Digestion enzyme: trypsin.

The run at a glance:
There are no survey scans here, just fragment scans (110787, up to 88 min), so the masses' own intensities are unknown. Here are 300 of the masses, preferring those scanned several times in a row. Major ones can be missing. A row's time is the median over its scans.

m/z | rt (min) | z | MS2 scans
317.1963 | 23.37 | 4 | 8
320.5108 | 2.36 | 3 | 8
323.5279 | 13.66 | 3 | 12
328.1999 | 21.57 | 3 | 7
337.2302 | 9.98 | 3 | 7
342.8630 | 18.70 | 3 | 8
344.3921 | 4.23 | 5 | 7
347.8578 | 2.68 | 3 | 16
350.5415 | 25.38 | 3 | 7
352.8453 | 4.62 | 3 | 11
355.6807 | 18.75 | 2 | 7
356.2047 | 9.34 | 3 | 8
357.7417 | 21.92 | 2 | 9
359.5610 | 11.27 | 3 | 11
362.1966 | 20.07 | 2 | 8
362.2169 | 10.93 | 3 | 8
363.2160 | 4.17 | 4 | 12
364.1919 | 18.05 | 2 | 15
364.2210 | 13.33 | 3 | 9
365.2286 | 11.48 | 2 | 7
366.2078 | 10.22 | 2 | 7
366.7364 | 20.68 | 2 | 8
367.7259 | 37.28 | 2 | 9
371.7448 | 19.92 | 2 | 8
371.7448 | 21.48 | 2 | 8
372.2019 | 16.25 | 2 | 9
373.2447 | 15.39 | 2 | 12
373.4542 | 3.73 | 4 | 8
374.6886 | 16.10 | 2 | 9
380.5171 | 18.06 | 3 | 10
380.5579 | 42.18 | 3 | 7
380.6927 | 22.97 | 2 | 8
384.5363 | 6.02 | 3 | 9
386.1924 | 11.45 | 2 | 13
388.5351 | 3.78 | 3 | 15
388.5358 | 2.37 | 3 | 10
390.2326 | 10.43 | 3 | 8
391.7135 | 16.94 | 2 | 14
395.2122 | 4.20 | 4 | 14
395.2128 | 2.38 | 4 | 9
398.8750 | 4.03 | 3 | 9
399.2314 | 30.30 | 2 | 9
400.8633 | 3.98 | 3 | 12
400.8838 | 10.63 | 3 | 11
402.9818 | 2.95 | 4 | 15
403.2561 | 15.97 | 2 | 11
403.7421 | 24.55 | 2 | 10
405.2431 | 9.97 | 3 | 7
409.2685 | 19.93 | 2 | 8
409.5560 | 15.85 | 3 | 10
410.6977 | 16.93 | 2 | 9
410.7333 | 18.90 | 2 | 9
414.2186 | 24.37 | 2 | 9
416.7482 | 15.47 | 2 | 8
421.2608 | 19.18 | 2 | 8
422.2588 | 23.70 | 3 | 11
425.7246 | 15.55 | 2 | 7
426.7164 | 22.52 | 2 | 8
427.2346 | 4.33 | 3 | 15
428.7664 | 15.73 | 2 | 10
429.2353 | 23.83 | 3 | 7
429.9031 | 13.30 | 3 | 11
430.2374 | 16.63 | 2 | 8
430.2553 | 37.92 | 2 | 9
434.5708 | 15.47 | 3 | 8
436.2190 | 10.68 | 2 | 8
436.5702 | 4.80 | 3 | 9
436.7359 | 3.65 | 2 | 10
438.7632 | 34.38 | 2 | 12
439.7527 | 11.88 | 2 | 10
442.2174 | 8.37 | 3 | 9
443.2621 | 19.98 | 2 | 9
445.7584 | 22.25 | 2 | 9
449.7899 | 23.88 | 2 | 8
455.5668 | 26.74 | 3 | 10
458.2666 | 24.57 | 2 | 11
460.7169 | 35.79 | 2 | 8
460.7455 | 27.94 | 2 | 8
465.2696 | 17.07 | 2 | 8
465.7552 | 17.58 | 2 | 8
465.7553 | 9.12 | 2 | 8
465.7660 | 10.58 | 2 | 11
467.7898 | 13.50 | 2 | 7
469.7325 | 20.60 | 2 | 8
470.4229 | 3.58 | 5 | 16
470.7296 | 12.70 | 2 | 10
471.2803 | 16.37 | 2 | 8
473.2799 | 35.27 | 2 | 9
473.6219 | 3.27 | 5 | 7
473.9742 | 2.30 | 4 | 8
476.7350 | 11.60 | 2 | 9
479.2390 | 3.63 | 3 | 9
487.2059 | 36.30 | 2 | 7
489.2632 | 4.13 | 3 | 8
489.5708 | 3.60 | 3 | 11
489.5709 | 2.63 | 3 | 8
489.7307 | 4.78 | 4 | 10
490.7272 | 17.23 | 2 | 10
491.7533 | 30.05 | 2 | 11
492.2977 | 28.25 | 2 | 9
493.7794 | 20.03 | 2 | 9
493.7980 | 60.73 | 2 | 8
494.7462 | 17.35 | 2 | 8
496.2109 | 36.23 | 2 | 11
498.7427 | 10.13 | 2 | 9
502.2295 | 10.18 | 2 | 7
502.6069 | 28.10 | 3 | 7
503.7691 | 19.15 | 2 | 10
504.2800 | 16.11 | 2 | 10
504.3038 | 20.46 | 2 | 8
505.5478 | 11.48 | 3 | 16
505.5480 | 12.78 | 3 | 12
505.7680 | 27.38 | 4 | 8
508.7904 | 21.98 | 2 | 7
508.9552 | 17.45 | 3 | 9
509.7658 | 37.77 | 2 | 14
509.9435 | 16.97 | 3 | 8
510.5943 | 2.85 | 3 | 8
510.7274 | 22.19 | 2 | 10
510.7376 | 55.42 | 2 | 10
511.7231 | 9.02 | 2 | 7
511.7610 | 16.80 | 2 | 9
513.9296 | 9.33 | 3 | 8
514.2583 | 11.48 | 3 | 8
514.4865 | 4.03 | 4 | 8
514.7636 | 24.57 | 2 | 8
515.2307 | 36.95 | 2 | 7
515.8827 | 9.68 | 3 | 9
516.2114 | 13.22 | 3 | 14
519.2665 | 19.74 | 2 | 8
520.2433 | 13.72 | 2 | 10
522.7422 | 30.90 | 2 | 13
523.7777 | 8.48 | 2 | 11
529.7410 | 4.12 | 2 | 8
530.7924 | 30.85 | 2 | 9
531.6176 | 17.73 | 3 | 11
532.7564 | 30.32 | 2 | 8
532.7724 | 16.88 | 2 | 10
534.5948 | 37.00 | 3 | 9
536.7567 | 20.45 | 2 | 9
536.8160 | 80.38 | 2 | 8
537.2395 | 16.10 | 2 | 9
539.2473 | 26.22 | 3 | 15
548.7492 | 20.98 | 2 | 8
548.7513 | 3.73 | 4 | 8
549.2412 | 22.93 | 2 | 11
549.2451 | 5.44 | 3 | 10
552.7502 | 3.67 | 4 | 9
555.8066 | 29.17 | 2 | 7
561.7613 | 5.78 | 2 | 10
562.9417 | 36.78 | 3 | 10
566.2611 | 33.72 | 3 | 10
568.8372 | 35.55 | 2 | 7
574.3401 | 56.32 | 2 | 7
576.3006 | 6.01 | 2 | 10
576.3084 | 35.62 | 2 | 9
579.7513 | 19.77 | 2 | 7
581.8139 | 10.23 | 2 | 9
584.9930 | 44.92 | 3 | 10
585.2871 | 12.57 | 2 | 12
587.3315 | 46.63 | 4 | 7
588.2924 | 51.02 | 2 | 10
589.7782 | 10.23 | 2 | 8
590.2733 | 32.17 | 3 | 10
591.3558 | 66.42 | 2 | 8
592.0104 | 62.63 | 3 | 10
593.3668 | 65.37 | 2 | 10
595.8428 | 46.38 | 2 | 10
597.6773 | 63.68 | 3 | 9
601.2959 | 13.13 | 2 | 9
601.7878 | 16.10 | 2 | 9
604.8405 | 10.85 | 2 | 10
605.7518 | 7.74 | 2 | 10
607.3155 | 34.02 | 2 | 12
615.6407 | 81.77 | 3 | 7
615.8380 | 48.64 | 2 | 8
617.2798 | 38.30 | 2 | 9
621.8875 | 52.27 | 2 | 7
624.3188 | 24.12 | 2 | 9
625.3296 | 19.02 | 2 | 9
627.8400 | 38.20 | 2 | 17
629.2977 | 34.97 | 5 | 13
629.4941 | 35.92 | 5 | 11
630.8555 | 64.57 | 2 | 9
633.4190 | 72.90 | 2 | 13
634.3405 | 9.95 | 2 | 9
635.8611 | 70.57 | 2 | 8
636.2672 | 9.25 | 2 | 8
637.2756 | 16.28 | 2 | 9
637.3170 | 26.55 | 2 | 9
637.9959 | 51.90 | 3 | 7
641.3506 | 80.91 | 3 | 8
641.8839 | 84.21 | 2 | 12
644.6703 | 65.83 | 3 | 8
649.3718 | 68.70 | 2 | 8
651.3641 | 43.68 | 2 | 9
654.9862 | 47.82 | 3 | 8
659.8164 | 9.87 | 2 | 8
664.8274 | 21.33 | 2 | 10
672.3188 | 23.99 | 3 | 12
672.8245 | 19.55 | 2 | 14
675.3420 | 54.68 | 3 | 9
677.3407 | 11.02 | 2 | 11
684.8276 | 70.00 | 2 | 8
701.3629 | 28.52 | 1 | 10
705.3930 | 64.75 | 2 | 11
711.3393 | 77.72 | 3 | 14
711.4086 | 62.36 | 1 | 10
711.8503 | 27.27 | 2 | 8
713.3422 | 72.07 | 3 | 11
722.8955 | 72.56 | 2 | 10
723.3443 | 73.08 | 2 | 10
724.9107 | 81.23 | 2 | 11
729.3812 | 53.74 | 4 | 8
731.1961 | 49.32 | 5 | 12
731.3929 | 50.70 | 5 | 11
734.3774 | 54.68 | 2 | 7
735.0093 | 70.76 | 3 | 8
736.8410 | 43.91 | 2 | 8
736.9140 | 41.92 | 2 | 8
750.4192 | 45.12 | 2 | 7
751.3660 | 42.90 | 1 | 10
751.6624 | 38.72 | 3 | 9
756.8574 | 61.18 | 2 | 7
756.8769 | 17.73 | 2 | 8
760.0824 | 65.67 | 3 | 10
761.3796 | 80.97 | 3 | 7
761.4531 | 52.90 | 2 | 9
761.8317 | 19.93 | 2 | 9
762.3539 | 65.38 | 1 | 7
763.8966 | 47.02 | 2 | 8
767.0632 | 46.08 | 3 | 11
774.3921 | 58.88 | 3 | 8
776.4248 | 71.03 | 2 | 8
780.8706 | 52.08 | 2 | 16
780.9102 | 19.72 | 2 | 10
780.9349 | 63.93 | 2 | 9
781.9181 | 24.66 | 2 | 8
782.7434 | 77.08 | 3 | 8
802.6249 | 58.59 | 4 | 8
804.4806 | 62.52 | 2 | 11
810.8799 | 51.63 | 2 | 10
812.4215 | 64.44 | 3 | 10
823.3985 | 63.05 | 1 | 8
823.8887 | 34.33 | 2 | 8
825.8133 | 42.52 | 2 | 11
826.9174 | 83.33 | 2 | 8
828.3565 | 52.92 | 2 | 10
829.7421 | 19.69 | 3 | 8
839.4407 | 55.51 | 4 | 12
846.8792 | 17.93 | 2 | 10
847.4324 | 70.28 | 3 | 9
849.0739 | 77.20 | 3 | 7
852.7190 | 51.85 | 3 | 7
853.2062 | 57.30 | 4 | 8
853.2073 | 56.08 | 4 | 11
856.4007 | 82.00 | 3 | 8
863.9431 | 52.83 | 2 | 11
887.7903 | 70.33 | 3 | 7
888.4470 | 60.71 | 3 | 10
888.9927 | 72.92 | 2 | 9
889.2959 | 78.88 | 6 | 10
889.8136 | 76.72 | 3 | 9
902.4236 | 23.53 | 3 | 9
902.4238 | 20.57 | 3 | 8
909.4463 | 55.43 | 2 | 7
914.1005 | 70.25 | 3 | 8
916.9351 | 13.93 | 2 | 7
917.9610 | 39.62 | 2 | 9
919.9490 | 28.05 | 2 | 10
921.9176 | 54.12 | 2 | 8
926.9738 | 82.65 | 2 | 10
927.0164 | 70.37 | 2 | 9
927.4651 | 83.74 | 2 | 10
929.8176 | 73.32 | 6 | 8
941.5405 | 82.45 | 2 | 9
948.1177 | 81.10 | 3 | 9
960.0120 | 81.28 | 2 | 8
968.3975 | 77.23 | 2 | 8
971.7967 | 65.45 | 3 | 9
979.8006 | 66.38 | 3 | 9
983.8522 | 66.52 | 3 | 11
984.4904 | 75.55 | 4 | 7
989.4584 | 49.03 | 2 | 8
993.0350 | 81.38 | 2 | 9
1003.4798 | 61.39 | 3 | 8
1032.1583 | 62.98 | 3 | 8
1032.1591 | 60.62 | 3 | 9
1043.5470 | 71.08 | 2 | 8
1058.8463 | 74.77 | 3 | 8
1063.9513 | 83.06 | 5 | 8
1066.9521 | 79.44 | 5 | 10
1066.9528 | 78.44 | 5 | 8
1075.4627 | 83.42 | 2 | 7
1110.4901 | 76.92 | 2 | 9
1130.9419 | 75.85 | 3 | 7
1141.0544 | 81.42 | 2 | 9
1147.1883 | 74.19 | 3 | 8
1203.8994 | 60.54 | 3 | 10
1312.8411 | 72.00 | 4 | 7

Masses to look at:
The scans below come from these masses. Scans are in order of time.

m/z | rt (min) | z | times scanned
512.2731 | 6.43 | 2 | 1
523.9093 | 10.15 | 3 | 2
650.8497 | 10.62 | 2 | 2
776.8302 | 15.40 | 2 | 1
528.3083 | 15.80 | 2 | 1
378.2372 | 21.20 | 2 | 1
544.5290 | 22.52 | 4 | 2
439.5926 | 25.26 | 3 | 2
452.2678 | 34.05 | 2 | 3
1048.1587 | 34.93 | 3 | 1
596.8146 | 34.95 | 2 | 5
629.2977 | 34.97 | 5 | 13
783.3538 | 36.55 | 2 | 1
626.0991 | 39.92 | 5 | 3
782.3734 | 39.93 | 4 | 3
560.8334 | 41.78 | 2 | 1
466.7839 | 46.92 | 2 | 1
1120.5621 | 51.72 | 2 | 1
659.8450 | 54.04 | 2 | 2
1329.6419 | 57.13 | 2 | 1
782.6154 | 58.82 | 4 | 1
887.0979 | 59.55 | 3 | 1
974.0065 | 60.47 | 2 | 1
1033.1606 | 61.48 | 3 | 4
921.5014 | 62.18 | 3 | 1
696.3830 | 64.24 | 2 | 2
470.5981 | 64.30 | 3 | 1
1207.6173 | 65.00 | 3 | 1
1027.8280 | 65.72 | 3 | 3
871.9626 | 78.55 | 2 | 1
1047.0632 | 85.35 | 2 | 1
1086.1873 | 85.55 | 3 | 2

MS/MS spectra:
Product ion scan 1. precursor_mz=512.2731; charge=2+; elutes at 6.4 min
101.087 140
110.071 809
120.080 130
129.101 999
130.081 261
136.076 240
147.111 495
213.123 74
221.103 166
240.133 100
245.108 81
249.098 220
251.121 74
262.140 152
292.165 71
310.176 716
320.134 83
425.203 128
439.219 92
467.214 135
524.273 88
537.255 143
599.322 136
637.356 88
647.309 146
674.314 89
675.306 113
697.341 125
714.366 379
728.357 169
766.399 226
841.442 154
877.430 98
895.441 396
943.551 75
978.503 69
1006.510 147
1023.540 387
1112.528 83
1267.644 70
Proposed peptides:
- KEELVDYK [confident, 99%]
Marked peaks: 129.101 [y1-18] | 136.076 [immonium Y] | 147.111 [y1] | 240.133 [b2-18] | 292.165 [y2-18] | 310.176 [y2] | 425.203 [y3] | 439.219 [b7(2+)] | 524.273 [y4] | 637.356 [y5] | 697.341 [b6-17] | 714.366 [b6] | 766.399 [y6] | 877.430 [b7] | 895.441 [y7] | 1023.540 [prec]

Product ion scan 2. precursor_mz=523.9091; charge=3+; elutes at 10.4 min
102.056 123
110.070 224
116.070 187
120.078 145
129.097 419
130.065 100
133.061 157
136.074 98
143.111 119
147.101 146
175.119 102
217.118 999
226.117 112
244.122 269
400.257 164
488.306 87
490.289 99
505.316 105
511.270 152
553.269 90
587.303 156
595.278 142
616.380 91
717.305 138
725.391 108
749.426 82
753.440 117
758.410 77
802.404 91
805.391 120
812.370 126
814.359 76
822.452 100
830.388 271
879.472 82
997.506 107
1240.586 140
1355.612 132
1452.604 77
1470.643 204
Proposed peptides:
- TYDFLSSFKDSCR via the M+1 peak [possible, 45%]
Marked peaks: 120.078 [immonium F] | 136.074 [immonium Y] | 175.119 [y1] | 595.278 [y10(2+)] | 814.359 [b7]

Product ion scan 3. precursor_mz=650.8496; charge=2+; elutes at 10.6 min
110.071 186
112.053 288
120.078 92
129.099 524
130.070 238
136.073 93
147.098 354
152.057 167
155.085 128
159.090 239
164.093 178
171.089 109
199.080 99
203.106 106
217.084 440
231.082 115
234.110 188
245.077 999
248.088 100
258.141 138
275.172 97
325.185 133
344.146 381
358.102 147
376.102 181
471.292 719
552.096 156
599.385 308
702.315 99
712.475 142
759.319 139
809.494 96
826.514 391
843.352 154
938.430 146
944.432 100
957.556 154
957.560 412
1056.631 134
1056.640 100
Proposed peptides:
- DEVMNIKPVQK [confident, 99%]
Marked peaks: 217.084 [a2] | 245.077 [b2] | 258.141 [y2-17] | 275.172 [y2] | 325.185 [int PVQ] | 344.146 [b3] | 471.292 [y4] | 599.385 [y5] | 702.315 [b6] | 712.475 [y6] | 809.494 [y7-17] | 826.514 [y7] | 957.556 [y8] | 1056.631 [y9]

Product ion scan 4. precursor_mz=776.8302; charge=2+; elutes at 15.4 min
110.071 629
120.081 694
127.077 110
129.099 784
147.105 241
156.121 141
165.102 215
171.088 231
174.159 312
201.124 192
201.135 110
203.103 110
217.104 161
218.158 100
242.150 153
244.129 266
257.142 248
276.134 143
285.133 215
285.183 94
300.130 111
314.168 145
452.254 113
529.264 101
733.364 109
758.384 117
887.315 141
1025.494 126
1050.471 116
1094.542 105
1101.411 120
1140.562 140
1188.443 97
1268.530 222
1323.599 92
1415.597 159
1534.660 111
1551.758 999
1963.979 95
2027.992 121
Proposed peptides:
- HFDDQEDVDSFAK [probable, 90%]
Marked peaks: 110.071 [immonium H] | 120.081 [immonium F] | 201.124 [y2-17] | 257.142 [a2] | 285.133 [b2] | 452.254 [y4] | 887.315 [b7] | 1101.411 [b9] | 1188.443 [b10] | 1268.530 [y11] | 1415.597 [y12]

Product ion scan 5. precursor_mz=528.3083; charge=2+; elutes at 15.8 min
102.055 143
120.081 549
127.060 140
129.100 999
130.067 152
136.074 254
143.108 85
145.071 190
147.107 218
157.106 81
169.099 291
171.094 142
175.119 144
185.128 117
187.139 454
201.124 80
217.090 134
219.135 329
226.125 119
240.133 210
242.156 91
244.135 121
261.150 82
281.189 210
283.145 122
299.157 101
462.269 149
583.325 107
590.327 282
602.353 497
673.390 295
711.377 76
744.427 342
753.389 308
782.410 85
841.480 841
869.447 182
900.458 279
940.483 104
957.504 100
Proposed peptides:
- TLPAAPGSLTK [probable, 90%]
Marked peaks: 240.133 [int PAA] | 590.327 [b7-18] | 602.353 [y6] | 673.390 [y7] | 744.427 [y8] | 841.480 [y9]

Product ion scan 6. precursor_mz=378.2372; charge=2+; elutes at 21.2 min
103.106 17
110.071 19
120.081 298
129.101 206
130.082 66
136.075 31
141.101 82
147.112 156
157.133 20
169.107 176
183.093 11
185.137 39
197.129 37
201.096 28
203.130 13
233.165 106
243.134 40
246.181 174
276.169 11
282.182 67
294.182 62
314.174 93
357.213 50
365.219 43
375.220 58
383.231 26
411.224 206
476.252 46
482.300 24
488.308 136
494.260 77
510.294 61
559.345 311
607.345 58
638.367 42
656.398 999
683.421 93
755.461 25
Proposed peptides:
- VPAIEVK [confident, 99%]
Marked peaks: 129.101 [y1-18] | 147.112 [y1] | 197.129 [b2] | 243.134 [int IE] | 246.181 [y2] | 282.182 [int PAI] | 314.174 [int AIE] | 357.213 [y3-18] | 375.220 [y3] | 411.224 [int PAIE] | 482.300 [a5] | 488.308 [y4] | 510.294 [b5] | 559.345 [y5] | 656.398 [y6]

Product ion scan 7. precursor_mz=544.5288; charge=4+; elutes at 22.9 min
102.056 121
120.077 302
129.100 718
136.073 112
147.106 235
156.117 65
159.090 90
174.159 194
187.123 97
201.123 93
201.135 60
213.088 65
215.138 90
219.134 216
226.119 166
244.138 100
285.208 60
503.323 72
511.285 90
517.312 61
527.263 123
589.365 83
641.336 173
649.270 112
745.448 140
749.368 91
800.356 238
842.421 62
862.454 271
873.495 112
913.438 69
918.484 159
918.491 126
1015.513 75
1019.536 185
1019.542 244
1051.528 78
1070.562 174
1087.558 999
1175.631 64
Proposed peptides:
- VFTHEADLSGVTGDN[+0.9840]KLGVSK [likely, 70%]
Marked peaks: 102.056 [immonium E] | 503.323 [y5] | 800.356 [b7] | 913.438 [b8] | 918.491 [y9] | 1019.536 [y10] | 1175.631 [y12]

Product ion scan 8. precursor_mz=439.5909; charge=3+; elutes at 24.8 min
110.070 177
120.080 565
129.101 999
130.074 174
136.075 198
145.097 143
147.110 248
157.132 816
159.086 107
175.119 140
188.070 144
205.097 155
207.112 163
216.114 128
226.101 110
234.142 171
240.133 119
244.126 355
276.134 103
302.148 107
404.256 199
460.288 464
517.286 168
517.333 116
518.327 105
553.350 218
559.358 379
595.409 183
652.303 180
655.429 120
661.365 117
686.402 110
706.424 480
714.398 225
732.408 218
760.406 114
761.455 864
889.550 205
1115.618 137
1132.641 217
Proposed peptides:
- ALNEKPFIGLSK [confident, 99%]
Marked peaks: 120.080 [immonium F] | 129.101 [y1-18] | 157.132 [a2] | 234.142 [y2] | 404.256 [y4] | 517.333 [y5] | 761.455 [y7] | 889.550 [y8] | 1115.618 [y10-17] | 1132.641 [y10]

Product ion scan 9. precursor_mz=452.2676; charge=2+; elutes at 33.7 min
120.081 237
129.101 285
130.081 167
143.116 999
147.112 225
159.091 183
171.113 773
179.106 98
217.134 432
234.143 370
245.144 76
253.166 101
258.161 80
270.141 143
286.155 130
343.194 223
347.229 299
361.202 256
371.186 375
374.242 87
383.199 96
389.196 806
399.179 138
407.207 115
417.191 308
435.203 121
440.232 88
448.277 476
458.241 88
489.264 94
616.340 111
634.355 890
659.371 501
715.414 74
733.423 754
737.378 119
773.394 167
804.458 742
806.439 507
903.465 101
Proposed peptides:
- VAVWTLSK [confident, 99%]
Marked peaks: 129.101 [y1-18] | 143.116 [a2] | 147.112 [y1] | 159.091 [immonium W] | 171.113 [b2] | 234.143 [y2] | 258.161 [int VW-28] | 286.155 [int VW] | 347.229 [y3] | 448.277 [y4] | 458.241 [int AVWT] | 616.340 [y5-18] | 634.355 [y5] | 715.414 [y6-18] | 733.423 [y6] | 804.458 [y7]

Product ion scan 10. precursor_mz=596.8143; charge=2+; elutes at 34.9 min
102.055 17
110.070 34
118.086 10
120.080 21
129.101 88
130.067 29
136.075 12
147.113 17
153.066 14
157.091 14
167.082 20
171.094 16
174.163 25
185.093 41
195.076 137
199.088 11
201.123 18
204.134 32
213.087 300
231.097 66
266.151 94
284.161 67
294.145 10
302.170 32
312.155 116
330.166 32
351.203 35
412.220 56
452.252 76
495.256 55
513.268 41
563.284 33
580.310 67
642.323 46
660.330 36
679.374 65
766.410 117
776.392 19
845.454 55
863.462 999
Proposed peptides:
- [+42.0106]-STVPSVQTFGK [confident, 99%]
Marked peaks: 102.055 [a1] | 120.080 [immonium F] | 129.101 [y1-18] | 147.113 [y1] | 167.082 [int PS-18] | 185.093 [int PS] | 201.123 [int TV] | 204.134 [y2] | 213.087 [b2-18] | 231.097 [b2] | 266.151 [int VPS-18] | 284.161 [int VPS] | 302.170 [a3] | 312.155 [b3-18] | 330.166 [b3] | 351.203 [y3] | 412.220 [int PSVQ] | 452.252 [y4] | 513.268 [int PSVQT] | 563.284 [y5-17] | 580.310 [y5] | 660.330 [int PSVQTF] | 679.374 [y6] | 766.410 [y7] | 845.454 [y8-18] | 863.462 [y8]

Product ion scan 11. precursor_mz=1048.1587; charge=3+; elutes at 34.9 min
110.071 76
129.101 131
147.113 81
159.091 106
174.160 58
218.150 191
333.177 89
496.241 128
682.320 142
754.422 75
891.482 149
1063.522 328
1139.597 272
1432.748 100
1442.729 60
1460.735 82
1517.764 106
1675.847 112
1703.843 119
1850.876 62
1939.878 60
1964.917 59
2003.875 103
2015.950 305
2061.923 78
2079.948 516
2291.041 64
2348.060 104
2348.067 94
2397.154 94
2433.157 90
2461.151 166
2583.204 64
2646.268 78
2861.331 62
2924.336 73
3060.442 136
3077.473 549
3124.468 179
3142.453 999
Proposed peptides:
- SLNRPSVHFTPSHGWM[+15.9949]NDPNGLWYDAK [confident, 98%]
Marked peaks: 110.071 [immonium H] | 129.101 [y1-18] | 147.113 [y1] | 159.091 [immonium W] | 218.150 [y2] | 333.177 [y3] | 496.241 [y4] | 682.320 [y5] | 754.422 [b7] | 891.482 [b8] | 1063.522 [y9] | 1139.597 [b10] | 1432.748 [a13] | 1442.729 [b13-18] | 1460.735 [b13] | 1517.764 [b14] | 1675.847 [a15] | 1703.843 [b15] | 1850.876 [b16] | 1939.878 [y17-64] | 1964.917 [b17] | 2003.875 [y17] | 2015.950 [b18-64] | 2061.923 [b18-18] | 2079.948 [b18] | 2291.041 [b20] | 2348.060 [b21] | 2397.154 [b22-64] | 2433.157 [a22] | 2461.151 [b22] | 2861.331 [b25-64] | 2924.336 [y25-18] | 3142.453 [prec]

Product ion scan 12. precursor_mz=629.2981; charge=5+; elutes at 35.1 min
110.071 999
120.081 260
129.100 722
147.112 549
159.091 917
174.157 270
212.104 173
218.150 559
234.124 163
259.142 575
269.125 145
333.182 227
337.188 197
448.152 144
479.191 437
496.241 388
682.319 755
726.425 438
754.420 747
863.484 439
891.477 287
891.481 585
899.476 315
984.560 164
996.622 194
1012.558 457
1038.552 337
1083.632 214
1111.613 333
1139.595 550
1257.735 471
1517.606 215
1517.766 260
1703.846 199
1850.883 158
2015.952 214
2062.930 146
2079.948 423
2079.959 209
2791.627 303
The same neutral mass as scan 11, in a different charge state and at about the same time. Recurring here: scan 11's b15, b16, b18, y1, y2, y3, y4 and y5.
Proposed peptides:
- SLNRPSVHFTPSHGWM[+15.9949]NDPNGLWYDAK [probable, 90%]
Marked peaks: 110.071 [immonium H] | 120.081 [immonium F] | 147.112 [y1] | 159.091 [immonium W] | 212.104 [int PN] | 218.150 [y2] | 269.125 [int PNG] | 333.182 [y3] | 496.241 [y4] | 682.319 [y5] | 726.425 [a7] | 754.420 [b7] | 863.484 [a8] | 891.481 [b8] | 1038.552 [b9] | 1139.595 [b10] | 1517.766 [b14] | 1703.846 [b15] | 1850.883 [b16] | 2015.952 [b18-64] | 2062.930 [b18-17] | 2079.948 [b18]

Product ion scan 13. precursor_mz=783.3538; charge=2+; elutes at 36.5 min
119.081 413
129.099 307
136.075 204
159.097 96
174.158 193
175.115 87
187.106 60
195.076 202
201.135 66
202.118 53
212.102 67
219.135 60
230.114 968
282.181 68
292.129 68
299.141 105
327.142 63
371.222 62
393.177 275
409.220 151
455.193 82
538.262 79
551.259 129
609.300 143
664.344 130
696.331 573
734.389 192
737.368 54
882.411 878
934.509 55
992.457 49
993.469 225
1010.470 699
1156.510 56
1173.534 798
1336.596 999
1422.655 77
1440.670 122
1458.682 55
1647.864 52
Proposed peptides:
- TQYYQWSAESFR [confident, 99%]
Marked peaks: 136.075 [immonium Y] | 202.118 [a2] | 212.102 [b2-18] | 230.114 [b2] | 292.129 [int QY] | 393.177 [b3] | 409.220 [y3] | 455.193 [int QYY] | 538.262 [y4] | 609.300 [y5] | 696.331 [y6] | 882.411 [y7] | 992.457 [y8-18] | 1010.470 [y8] | 1156.510 [y9-17] | 1173.534 [y9] | 1336.596 [y10]

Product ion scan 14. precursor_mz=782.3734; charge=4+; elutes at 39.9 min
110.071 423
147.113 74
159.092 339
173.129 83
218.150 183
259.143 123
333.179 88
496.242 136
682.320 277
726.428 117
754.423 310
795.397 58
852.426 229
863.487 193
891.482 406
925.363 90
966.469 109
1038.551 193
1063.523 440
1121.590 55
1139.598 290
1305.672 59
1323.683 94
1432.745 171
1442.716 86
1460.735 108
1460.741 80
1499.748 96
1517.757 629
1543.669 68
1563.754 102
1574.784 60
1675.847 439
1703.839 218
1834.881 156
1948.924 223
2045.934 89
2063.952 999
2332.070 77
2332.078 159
Against scan 12, this peptide measures about 15.99 Da lighter. Recurring here: that scan's b10, b14, b15, y1, y2, y3, y4 and y5. Moved by the same mass: that scan's b16 to 1834.881, b18 to 2063.952.
Proposed peptides:
- SLNRPSVHFTPSHGWMNDPNGLWYDAK [confident, 99%]
Marked peaks: 110.071 [immonium H] | 147.113 [y1] | 159.092 [immonium W] | 173.129 [a2] | 218.150 [y2] | 333.179 [y3] | 496.242 [y4] | 682.320 [y5] | 726.428 [a7] | 754.423 [b7] | 795.397 [y6] | 852.426 [y7] | 863.487 [a8] | 891.482 [b8] | 966.469 [y8] | 1038.551 [b9] | 1063.523 [y9] | 1121.590 [b10-18] | 1139.598 [b10] | 1305.672 [b12-18] | 1323.683 [b12] | 1432.745 [a13] | 1460.741 [b13] | 1499.748 [b14-18] | 1517.757 [b14] | 1675.847 [a15] | 1703.839 [b15] | 1834.881 [b16] | 1948.924 [b17] | 2045.934 [b18-18] | 2063.952 [b18] | 2332.070 [b21]

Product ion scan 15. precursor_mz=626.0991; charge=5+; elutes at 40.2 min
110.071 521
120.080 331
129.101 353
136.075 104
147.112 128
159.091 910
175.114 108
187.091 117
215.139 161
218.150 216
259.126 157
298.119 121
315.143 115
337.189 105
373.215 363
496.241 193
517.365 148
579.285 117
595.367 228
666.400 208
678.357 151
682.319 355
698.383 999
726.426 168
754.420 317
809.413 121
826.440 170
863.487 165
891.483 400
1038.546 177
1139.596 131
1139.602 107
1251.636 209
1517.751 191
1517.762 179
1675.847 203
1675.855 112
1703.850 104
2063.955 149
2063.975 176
The same neutral mass as scan 14, in a different charge state and at about the same time. Shared peaks include scan 14's b10, b14, b15, b18, y1, y2, y4 and y5.
Proposed peptides:
- SLNRPSVHFTPSHGWMNDPNGLWYDAK [probable, 90%]
Marked peaks: 110.071 [immonium H] | 120.080 [immonium F] | 129.101 [y1-18] | 136.075 [immonium Y] | 147.112 [y1] | 159.091 [immonium W] | 218.150 [y2] | 496.241 [y4] | 682.319 [y5] | 726.426 [a7] | 754.420 [b7] | 863.487 [a8] | 891.483 [b8] | 1038.546 [b9] | 1139.596 [b10] | 1517.762 [b14] | 1675.847 [a15] | 1703.850 [b15] | 2063.955 [b18]

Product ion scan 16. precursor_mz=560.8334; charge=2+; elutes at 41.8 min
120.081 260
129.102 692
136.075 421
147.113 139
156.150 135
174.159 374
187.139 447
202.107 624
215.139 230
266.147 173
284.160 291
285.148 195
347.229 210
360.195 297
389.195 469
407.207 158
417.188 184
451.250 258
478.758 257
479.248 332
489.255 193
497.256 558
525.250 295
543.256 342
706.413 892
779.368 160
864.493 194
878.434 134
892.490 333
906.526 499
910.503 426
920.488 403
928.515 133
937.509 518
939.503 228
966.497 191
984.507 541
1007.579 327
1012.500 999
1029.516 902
Proposed peptides:
- ITSLPYVSLK [confident, 99%]
Marked peaks: 129.102 [y1-18] | 136.075 [immonium Y] | 147.113 [y1] | 215.139 [b2] | 284.160 [b3-18] | 347.229 [y3] | 706.413 [y6] | 906.526 [y8] | 1007.579 [y9]

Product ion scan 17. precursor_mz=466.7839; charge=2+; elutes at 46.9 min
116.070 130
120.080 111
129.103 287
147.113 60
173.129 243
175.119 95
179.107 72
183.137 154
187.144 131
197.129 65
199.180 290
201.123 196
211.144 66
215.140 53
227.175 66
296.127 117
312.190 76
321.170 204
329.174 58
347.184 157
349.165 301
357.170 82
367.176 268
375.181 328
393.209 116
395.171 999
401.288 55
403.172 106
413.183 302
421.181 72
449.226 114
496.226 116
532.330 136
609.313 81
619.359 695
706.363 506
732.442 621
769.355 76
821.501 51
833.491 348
Proposed peptides:
- VTISMLLR [probable, 95%]
Marked peaks: 173.129 [a2] | 175.119 [y1] | 201.123 [b2] | 401.288 [y3] | 532.330 [y4] | 619.359 [y5] | 732.442 [y6] | 833.491 [y7]

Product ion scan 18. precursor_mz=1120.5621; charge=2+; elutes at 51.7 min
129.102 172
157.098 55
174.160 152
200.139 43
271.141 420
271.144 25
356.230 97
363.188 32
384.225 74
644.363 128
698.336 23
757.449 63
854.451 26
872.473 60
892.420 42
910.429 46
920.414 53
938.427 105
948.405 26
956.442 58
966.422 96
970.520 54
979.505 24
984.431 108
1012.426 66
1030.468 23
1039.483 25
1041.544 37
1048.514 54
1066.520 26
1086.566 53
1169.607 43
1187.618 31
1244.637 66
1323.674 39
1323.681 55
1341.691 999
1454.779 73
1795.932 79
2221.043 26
Proposed peptides:
- SELDPSLSEIQAAASSAVTAHR [possible, 60%]
Marked peaks: 970.520 [y10] | 1041.544 [y11] | 1169.607 [y12] | 1795.932 [y18]

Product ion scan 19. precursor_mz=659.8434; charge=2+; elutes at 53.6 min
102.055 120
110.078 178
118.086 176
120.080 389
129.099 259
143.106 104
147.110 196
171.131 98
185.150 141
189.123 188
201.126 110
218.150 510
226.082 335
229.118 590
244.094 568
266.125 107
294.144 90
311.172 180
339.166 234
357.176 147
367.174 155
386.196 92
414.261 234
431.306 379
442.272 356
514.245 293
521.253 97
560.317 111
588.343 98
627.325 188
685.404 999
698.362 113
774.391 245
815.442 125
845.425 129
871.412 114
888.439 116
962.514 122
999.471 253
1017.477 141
Proposed peptides:
- ENLFFTHQLAV [confident, 99%]
Marked peaks: 102.055 [a1] | 118.086 [y1] | 120.080 [immonium F] | 189.123 [y2] | 226.082 [b2-18] | 244.094 [b2] | 339.166 [b3-18] | 357.176 [b3] | 367.174 [int THQ] | 514.245 [int FTHQ] | 815.442 [y7] | 871.412 [b7-18] | 962.514 [y8] | 999.471 [b8-18] | 1017.477 [b8]

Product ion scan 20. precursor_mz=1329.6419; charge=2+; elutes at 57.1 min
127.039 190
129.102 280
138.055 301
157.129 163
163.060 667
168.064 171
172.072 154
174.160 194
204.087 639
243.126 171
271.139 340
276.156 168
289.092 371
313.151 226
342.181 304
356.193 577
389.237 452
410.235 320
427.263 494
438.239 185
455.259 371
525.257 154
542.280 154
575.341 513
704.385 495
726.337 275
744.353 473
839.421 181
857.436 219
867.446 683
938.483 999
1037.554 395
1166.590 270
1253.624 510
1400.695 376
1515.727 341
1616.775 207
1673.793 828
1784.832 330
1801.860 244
Proposed peptides:
- ALNGVSSDIQGTDFSEVAYESVLEK [confident, 99%]
Marked peaks: 129.102 [y1-18] | 172.072 [int NG] | 271.139 [int NGV] | 276.156 [y2] | 356.193 [b4] | 389.237 [y3] | 438.239 [b5-17] | 455.259 [b5] | 575.341 [y5] | 704.385 [y6] | 726.337 [b8-18] | 744.353 [b8] | 839.421 [b9-18] | 857.436 [b9] | 867.446 [y7] | 938.483 [y8] | 1037.554 [y9] | 1166.590 [y10] | 1253.624 [y11] | 1400.695 [y12] | 1515.727 [y13] | 1616.775 [y14] | 1673.793 [y15] | 1784.832 [y16-17] | 1801.860 [y16]

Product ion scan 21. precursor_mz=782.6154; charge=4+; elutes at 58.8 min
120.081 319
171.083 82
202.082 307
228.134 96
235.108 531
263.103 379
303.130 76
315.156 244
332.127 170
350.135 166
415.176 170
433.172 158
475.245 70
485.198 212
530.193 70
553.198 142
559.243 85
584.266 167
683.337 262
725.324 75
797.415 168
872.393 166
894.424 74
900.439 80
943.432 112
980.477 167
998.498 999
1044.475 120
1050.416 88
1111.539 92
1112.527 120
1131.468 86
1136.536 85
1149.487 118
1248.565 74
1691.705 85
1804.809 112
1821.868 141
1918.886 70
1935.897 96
Proposed peptides: not identified

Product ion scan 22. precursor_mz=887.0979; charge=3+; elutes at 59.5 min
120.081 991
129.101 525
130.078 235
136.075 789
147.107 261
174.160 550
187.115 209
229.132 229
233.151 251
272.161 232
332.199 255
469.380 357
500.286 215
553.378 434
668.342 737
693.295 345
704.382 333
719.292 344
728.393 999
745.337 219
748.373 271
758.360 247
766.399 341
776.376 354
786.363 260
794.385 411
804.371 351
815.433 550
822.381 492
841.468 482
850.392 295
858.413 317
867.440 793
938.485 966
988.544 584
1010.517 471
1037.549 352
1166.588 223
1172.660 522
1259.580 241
Compared with scan 20, this peptide measures about 1.00 Da heavier. Recurring here: scan 20's y6, y7, y8, y9 and y10.
Proposed peptides:
- ALN[+0.9840]GVSSDIQGTDFSEVAYESVLEK [likely, 75%]
Marked peaks: 120.081 [immonium F] | 129.101 [y1-18] | 136.075 [immonium Y] | 272.161 [a3] | 704.382 [y6] | 745.337 [b8] | 758.360 [y13(2+)] | 858.413 [b9] | 867.440 [y7] | 938.485 [y8] | 1037.549 [y9] | 1166.588 [y10] | 1259.580 [b13]

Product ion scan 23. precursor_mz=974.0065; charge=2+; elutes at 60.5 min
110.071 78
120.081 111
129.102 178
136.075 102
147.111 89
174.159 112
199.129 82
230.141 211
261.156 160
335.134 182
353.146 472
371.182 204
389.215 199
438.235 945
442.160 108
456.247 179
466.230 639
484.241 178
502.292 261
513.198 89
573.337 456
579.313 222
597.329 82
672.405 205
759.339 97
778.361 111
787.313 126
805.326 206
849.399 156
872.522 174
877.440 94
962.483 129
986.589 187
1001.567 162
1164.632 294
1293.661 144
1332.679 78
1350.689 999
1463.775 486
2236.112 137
Proposed peptides:
- EPSGIIGEYESLVAIQNK [confident, 99%]
Marked peaks: 129.102 [y1-18] | 136.075 [immonium Y] | 147.111 [y1] | 261.156 [y2] | 353.146 [b4-18] | 389.215 [y3] | 456.247 [a5] | 466.230 [b5-18] | 484.241 [b5] | 502.292 [y4] | 573.337 [y5] | 579.313 [b6-18] | 597.329 [b6] | 672.405 [y6] | 872.522 [y8] | 1001.567 [y9] | 1164.632 [y10] | 1293.661 [y11] | 1332.679 [y12-18] | 1350.689 [y12] | 1463.775 [y13]

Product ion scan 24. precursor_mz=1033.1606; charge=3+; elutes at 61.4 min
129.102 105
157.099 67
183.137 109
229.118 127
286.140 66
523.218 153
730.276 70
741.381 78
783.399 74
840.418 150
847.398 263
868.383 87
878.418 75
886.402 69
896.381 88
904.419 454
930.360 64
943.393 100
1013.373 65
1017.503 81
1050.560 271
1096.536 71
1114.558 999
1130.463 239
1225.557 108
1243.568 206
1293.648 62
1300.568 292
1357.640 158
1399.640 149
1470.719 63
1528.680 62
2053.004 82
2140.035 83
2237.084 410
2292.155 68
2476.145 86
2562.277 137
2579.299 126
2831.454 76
Proposed peptides:
- YSGENYTDTVIGVEVLNEPLGPNIDM[+15.9949]NK [probable, 90%]
Marked peaks: 129.102 [y1-18] | 157.099 [int GV] | 229.118 [int VE] | 286.140 [int GVE] | 523.218 [y4] | 783.399 [y7-64] | 840.418 [y8-64] | 847.398 [y7] | 886.402 [y8-18] | 904.419 [y8] | 1017.503 [y9] | 1050.560 [y10-64] | 1096.536 [y10-18] | 1114.558 [y10] | 1130.463 [b10] | 1293.648 [y12-64] | 1300.568 [b12] | 1357.640 [y12] | 1399.640 [b13] | 1470.719 [y13] | 1528.680 [b14]

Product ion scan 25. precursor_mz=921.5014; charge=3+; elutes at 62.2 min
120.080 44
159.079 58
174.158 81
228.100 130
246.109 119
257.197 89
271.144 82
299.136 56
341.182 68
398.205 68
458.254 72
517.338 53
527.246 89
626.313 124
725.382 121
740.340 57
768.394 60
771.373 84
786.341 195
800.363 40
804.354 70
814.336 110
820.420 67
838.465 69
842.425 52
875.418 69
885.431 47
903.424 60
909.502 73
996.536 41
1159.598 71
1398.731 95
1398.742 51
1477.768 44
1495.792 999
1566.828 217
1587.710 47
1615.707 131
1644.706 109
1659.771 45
Proposed peptides:
- SASIPSNVEVVIAPPAAYLDHAVSLNK [probable, 90%]
Marked peaks: 159.079 [b2] | 228.100 [b3-18] | 246.109 [b3] | 299.136 [int PSN] | 341.182 [b4-18] | 398.205 [int PSNV] | 527.246 [int PSNVE] | 626.313 [int PSNVEV] | 885.431 [b9] | 996.536 [y9] | 1159.598 [y10] | 1398.742 [y13] | 1477.768 [y14-18] | 1495.792 [y14] | 1566.828 [y15]

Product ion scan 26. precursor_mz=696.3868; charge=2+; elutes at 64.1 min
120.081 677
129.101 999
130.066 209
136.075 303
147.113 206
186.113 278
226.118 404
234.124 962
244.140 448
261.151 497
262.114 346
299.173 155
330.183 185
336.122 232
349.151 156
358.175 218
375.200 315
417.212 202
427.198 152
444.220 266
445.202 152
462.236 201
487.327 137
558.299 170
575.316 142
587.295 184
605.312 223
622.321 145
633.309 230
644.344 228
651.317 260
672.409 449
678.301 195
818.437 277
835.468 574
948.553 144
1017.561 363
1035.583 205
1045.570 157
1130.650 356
Proposed peptides:
- NFLS[-18.0106]LYGQLLNK [probable, 90%]
Marked peaks: 120.081 [immonium F] | 129.101 [y1-18] | 136.075 [immonium Y] | 147.113 [y1] | 234.124 [a2] | 261.151 [y2] | 262.114 [b2] | 349.151 [int YGQ] | 358.175 [b3-17] | 375.200 [b3] | 427.198 [b4-17] | 444.220 [b4] | 462.236 [int LYGQ] | 487.327 [y4] | 672.409 [y6] | 818.437 [y7-17] | 835.468 [y7] | 948.553 [y8] | 1017.561 [y9] | 1130.650 [y10]

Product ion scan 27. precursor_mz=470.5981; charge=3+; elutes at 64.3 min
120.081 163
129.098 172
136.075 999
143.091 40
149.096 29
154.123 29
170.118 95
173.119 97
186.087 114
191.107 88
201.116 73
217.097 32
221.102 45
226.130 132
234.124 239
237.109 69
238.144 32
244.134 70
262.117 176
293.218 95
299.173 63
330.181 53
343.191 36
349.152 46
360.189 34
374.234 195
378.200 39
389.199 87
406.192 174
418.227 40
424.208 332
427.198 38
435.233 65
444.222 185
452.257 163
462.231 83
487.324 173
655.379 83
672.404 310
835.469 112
Relative to scan 26, this peptide measures about 18.01 Da heavier. Recurring here: that scan's b2, y4, y6 and y7. Shifted by that mass: that scan's b4 to 462.231.
Proposed peptides:
- NFLSLYGQLLNK [confident, 99%]
Marked peaks: 120.081 [immonium F] | 136.075 [immonium Y] | 186.087 [int GQ] | 234.124 [a2] | 262.117 [b2] | 299.173 [int GQL] | 349.152 [int YGQ] | 374.234 [y3] | 444.222 [b4-18] | 462.231 [b4] | 487.324 [y4] | 655.379 [y6-17] | 672.404 [y6] | 835.469 [y7]

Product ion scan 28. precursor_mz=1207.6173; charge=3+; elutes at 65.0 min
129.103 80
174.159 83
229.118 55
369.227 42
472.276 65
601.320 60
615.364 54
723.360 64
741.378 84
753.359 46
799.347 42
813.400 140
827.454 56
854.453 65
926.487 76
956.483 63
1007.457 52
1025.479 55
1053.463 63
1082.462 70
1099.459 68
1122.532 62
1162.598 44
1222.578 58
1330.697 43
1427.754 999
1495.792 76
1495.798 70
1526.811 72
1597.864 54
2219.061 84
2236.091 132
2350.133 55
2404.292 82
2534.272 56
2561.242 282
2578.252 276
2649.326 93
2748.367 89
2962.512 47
Proposed peptides:
- IDLTNTTLVDTATYSAEAAAAVPPAHVLPDEPIDK via the M+1 peak [probable, 90%]
Marked peaks: 129.103 [y1-18] | 229.118 [b2] | 472.276 [y4] | 601.320 [y5] | 615.364 [int PPAHVL] | 741.378 [b7-18] | 813.400 [y7] | 854.453 [b8-18] | 926.487 [y8] | 1162.598 [y10] | 1330.697 [y12] | 1427.754 [y13] | 1526.811 [y14] | 1597.864 [y15] | 2534.272 [y25] | 2578.252 [b26-17] | 2649.326 [y26] | 2748.367 [y27] | 2962.512 [y29]

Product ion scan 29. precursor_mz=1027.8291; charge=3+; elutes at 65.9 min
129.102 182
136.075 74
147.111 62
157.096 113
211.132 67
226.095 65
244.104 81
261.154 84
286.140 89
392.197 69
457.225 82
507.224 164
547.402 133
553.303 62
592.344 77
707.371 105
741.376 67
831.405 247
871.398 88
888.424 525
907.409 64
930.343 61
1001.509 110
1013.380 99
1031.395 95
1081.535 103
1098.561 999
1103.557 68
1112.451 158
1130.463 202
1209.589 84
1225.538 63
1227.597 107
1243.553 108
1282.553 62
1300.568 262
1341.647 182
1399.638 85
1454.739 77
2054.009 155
Relative to scan 24, this peptide measures about 15.99 Da lighter. Recurring here: scan 24's b10, b12 and b13. Shifted by that mass: scan 24's y4 to 507.224, y7 to 831.405, y8 to 888.424, y9 to 1001.509, y10 to 1098.561.
Proposed peptides:
- YSGENYTDTVIGVEVLNEPLGPNIDMNK [confident, 99%]
Marked peaks: 129.102 [y1-18] | 136.075 [immonium Y] | 147.111 [y1] | 157.096 [int GV] | 261.154 [y2] | 286.140 [int GVE] | 392.197 [y3] | 507.224 [y4] | 592.344 [int PLGPNI] | 831.405 [y7] | 871.398 [y8-17] | 888.424 [y8] | 930.343 [b8] | 1001.509 [y9] | 1013.380 [b9-18] | 1031.395 [b9] | 1081.535 [y10-17] | 1098.561 [y10] | 1112.451 [b10-18] | 1130.463 [b10] | 1209.589 [y11-18] | 1225.538 [b11-18] | 1227.597 [y11] | 1243.553 [b11] | 1282.553 [b12-18] | 1300.568 [b12] | 1341.647 [y12] | 1399.638 [b13] | 1454.739 [y13]

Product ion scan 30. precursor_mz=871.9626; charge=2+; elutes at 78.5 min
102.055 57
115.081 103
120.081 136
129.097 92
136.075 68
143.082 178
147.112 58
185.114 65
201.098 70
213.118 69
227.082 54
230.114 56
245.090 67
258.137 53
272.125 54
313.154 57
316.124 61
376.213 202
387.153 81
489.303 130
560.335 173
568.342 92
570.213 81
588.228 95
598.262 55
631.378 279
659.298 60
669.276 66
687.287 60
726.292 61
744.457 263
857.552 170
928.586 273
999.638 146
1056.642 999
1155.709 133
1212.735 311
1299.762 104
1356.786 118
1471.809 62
Proposed peptides:
- AAEDGSGVGAAIIAALTQK [probable, 90%]
Marked peaks: 102.055 [immonium E] | 143.082 [b2] | 147.112 [y1] | 230.114 [int TQ] | 272.125 [b3] | 376.213 [y3] | 387.153 [b4] | 489.303 [y4] | 560.335 [y5] | 570.213 [b7-18] | 588.228 [b7] | 631.378 [y6] | 659.298 [a8] | 669.276 [b8-18] | 687.287 [b8] | 744.457 [y7] | 857.552 [y8] | 928.586 [y9] | 1056.642 [y11] | 1155.709 [y12] | 1212.735 [y13] | 1299.762 [y14] | 1356.786 [y15] | 1471.809 [y16]

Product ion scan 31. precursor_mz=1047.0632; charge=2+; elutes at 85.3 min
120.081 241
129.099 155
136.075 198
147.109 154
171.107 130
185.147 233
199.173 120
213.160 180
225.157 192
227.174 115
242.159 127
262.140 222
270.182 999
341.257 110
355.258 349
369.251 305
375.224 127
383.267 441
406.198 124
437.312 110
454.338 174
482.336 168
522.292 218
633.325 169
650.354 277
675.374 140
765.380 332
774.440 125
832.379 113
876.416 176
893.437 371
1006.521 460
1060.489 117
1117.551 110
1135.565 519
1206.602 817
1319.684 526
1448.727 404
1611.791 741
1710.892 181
Proposed peptides:
- LGVLVYELAELQDQFIDK [confident, 99%]
Marked peaks: 120.081 [immonium F] | 136.075 [immonium Y] | 213.160 [int VL] | 262.140 [y2] | 270.182 [b3] | 369.251 [int GVLV] | 375.224 [y3] | 383.267 [b4] | 406.198 [int YEL] | 454.338 [a5] | 482.336 [b5] | 522.292 [y4] | 633.325 [y5-17] | 650.354 [y5] | 765.380 [y6] | 774.440 [b7] | 876.416 [y7-17] | 893.437 [y7] | 1006.521 [y8] | 1117.551 [y9-18] | 1135.565 [y9] | 1206.602 [y10] | 1319.684 [y11] | 1448.727 [y12] | 1611.791 [y13]

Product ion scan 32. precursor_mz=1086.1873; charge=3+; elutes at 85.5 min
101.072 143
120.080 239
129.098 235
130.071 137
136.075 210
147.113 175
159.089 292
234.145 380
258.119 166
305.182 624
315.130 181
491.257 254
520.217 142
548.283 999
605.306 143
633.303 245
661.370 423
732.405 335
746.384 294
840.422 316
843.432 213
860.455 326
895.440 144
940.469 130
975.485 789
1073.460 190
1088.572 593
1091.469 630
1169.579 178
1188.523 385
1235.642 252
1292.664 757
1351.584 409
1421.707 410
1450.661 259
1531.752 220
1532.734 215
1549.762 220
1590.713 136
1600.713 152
Proposed peptides:
- WAFDLLDDDPYVTGVQEGFLDQAIGWASK [confident, 99%]
Marked peaks: 101.072 [immonium Q] | 120.080 [immonium F] | 136.075 [immonium Y] | 147.113 [y1] | 159.089 [immonium W] | 234.145 [y2] | 258.119 [b2] | 305.182 [y3] | 315.130 [int QEG] | 491.257 [y4] | 520.217 [b4] | 548.283 [y5] | 605.306 [a5] | 633.303 [b5] | 661.370 [y6] | 732.405 [y7] | 746.384 [b6] | 843.432 [y8-17] | 860.455 [y8] | 895.440 [y17-17(2+)] | 975.485 [y9] | 1073.460 [b9-18] | 1088.572 [y10] | 1091.469 [b9] | 1188.523 [b10] | 1235.642 [y11] | 1292.664 [y12] | 1351.584 [b11] | 1421.707 [y13] | 1450.661 [b12] | 1531.752 [y14-18] | 1532.734 [y14-17] | 1549.762 [y14] | 1590.713 [b14-18]

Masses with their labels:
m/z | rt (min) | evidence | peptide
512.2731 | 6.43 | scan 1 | KEELVDYK
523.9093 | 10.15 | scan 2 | TYDFLSSFKDSCR via the M+1 peak (only a guess)
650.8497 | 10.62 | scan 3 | DEVMNIKPVQK
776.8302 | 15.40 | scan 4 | HFDDQEDVDSFAK
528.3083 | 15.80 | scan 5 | TLPAAPGSLTK
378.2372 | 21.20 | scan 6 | VPAIEVK
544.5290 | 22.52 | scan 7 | VFTHEADLSGVTGDN[+0.9840]KLGVSK (uncertain)
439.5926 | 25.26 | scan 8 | ALNEKPFIGLSK
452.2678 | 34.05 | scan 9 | VAVWTLSK
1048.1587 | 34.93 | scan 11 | SLNRPSVHFTPSHGWM[+15.9949]NDPNGLWYDAK
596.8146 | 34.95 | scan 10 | [+42.0106]-STVPSVQTFGK
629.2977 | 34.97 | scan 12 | SLNRPSVHFTPSHGWM[+15.9949]NDPNGLWYDAK
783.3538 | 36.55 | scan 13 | TQYYQWSAESFR
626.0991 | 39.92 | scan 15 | SLNRPSVHFTPSHGWMNDPNGLWYDAK
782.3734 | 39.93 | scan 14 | SLNRPSVHFTPSHGWMNDPNGLWYDAK
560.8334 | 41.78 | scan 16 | ITSLPYVSLK
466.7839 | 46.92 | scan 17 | VTISMLLR
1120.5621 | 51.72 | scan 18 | SELDPSLSEIQAAASSAVTAHR (uncertain)
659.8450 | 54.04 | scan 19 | ENLFFTHQLAV
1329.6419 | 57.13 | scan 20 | ALNGVSSDIQGTDFSEVAYESVLEK
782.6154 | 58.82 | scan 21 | not assigned
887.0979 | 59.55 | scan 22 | ALN[+0.9840]GVSSDIQGTDFSEVAYESVLEK (uncertain)
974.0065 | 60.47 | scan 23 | EPSGIIGEYESLVAIQNK
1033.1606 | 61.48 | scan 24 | YSGENYTDTVIGVEVLNEPLGPNIDM[+15.9949]NK
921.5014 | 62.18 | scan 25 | SASIPSNVEVVIAPPAAYLDHAVSLNK
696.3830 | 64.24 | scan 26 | NFLS[-18.0106]LYGQLLNK
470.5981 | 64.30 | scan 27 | NFLSLYGQLLNK
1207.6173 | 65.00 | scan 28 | IDLTNTTLVDTATYSAEAAAAVPPAHVLPDEPIDK via the M+1 peak
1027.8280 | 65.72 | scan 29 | YSGENYTDTVIGVEVLNEPLGPNIDMNK
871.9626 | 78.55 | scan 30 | AAEDGSGVGAAIIAALTQK
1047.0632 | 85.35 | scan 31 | LGVLVYELAELQDQFIDK
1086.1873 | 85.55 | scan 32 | WAFDLLDDDPYVTGVQEGFLDQAIGWASK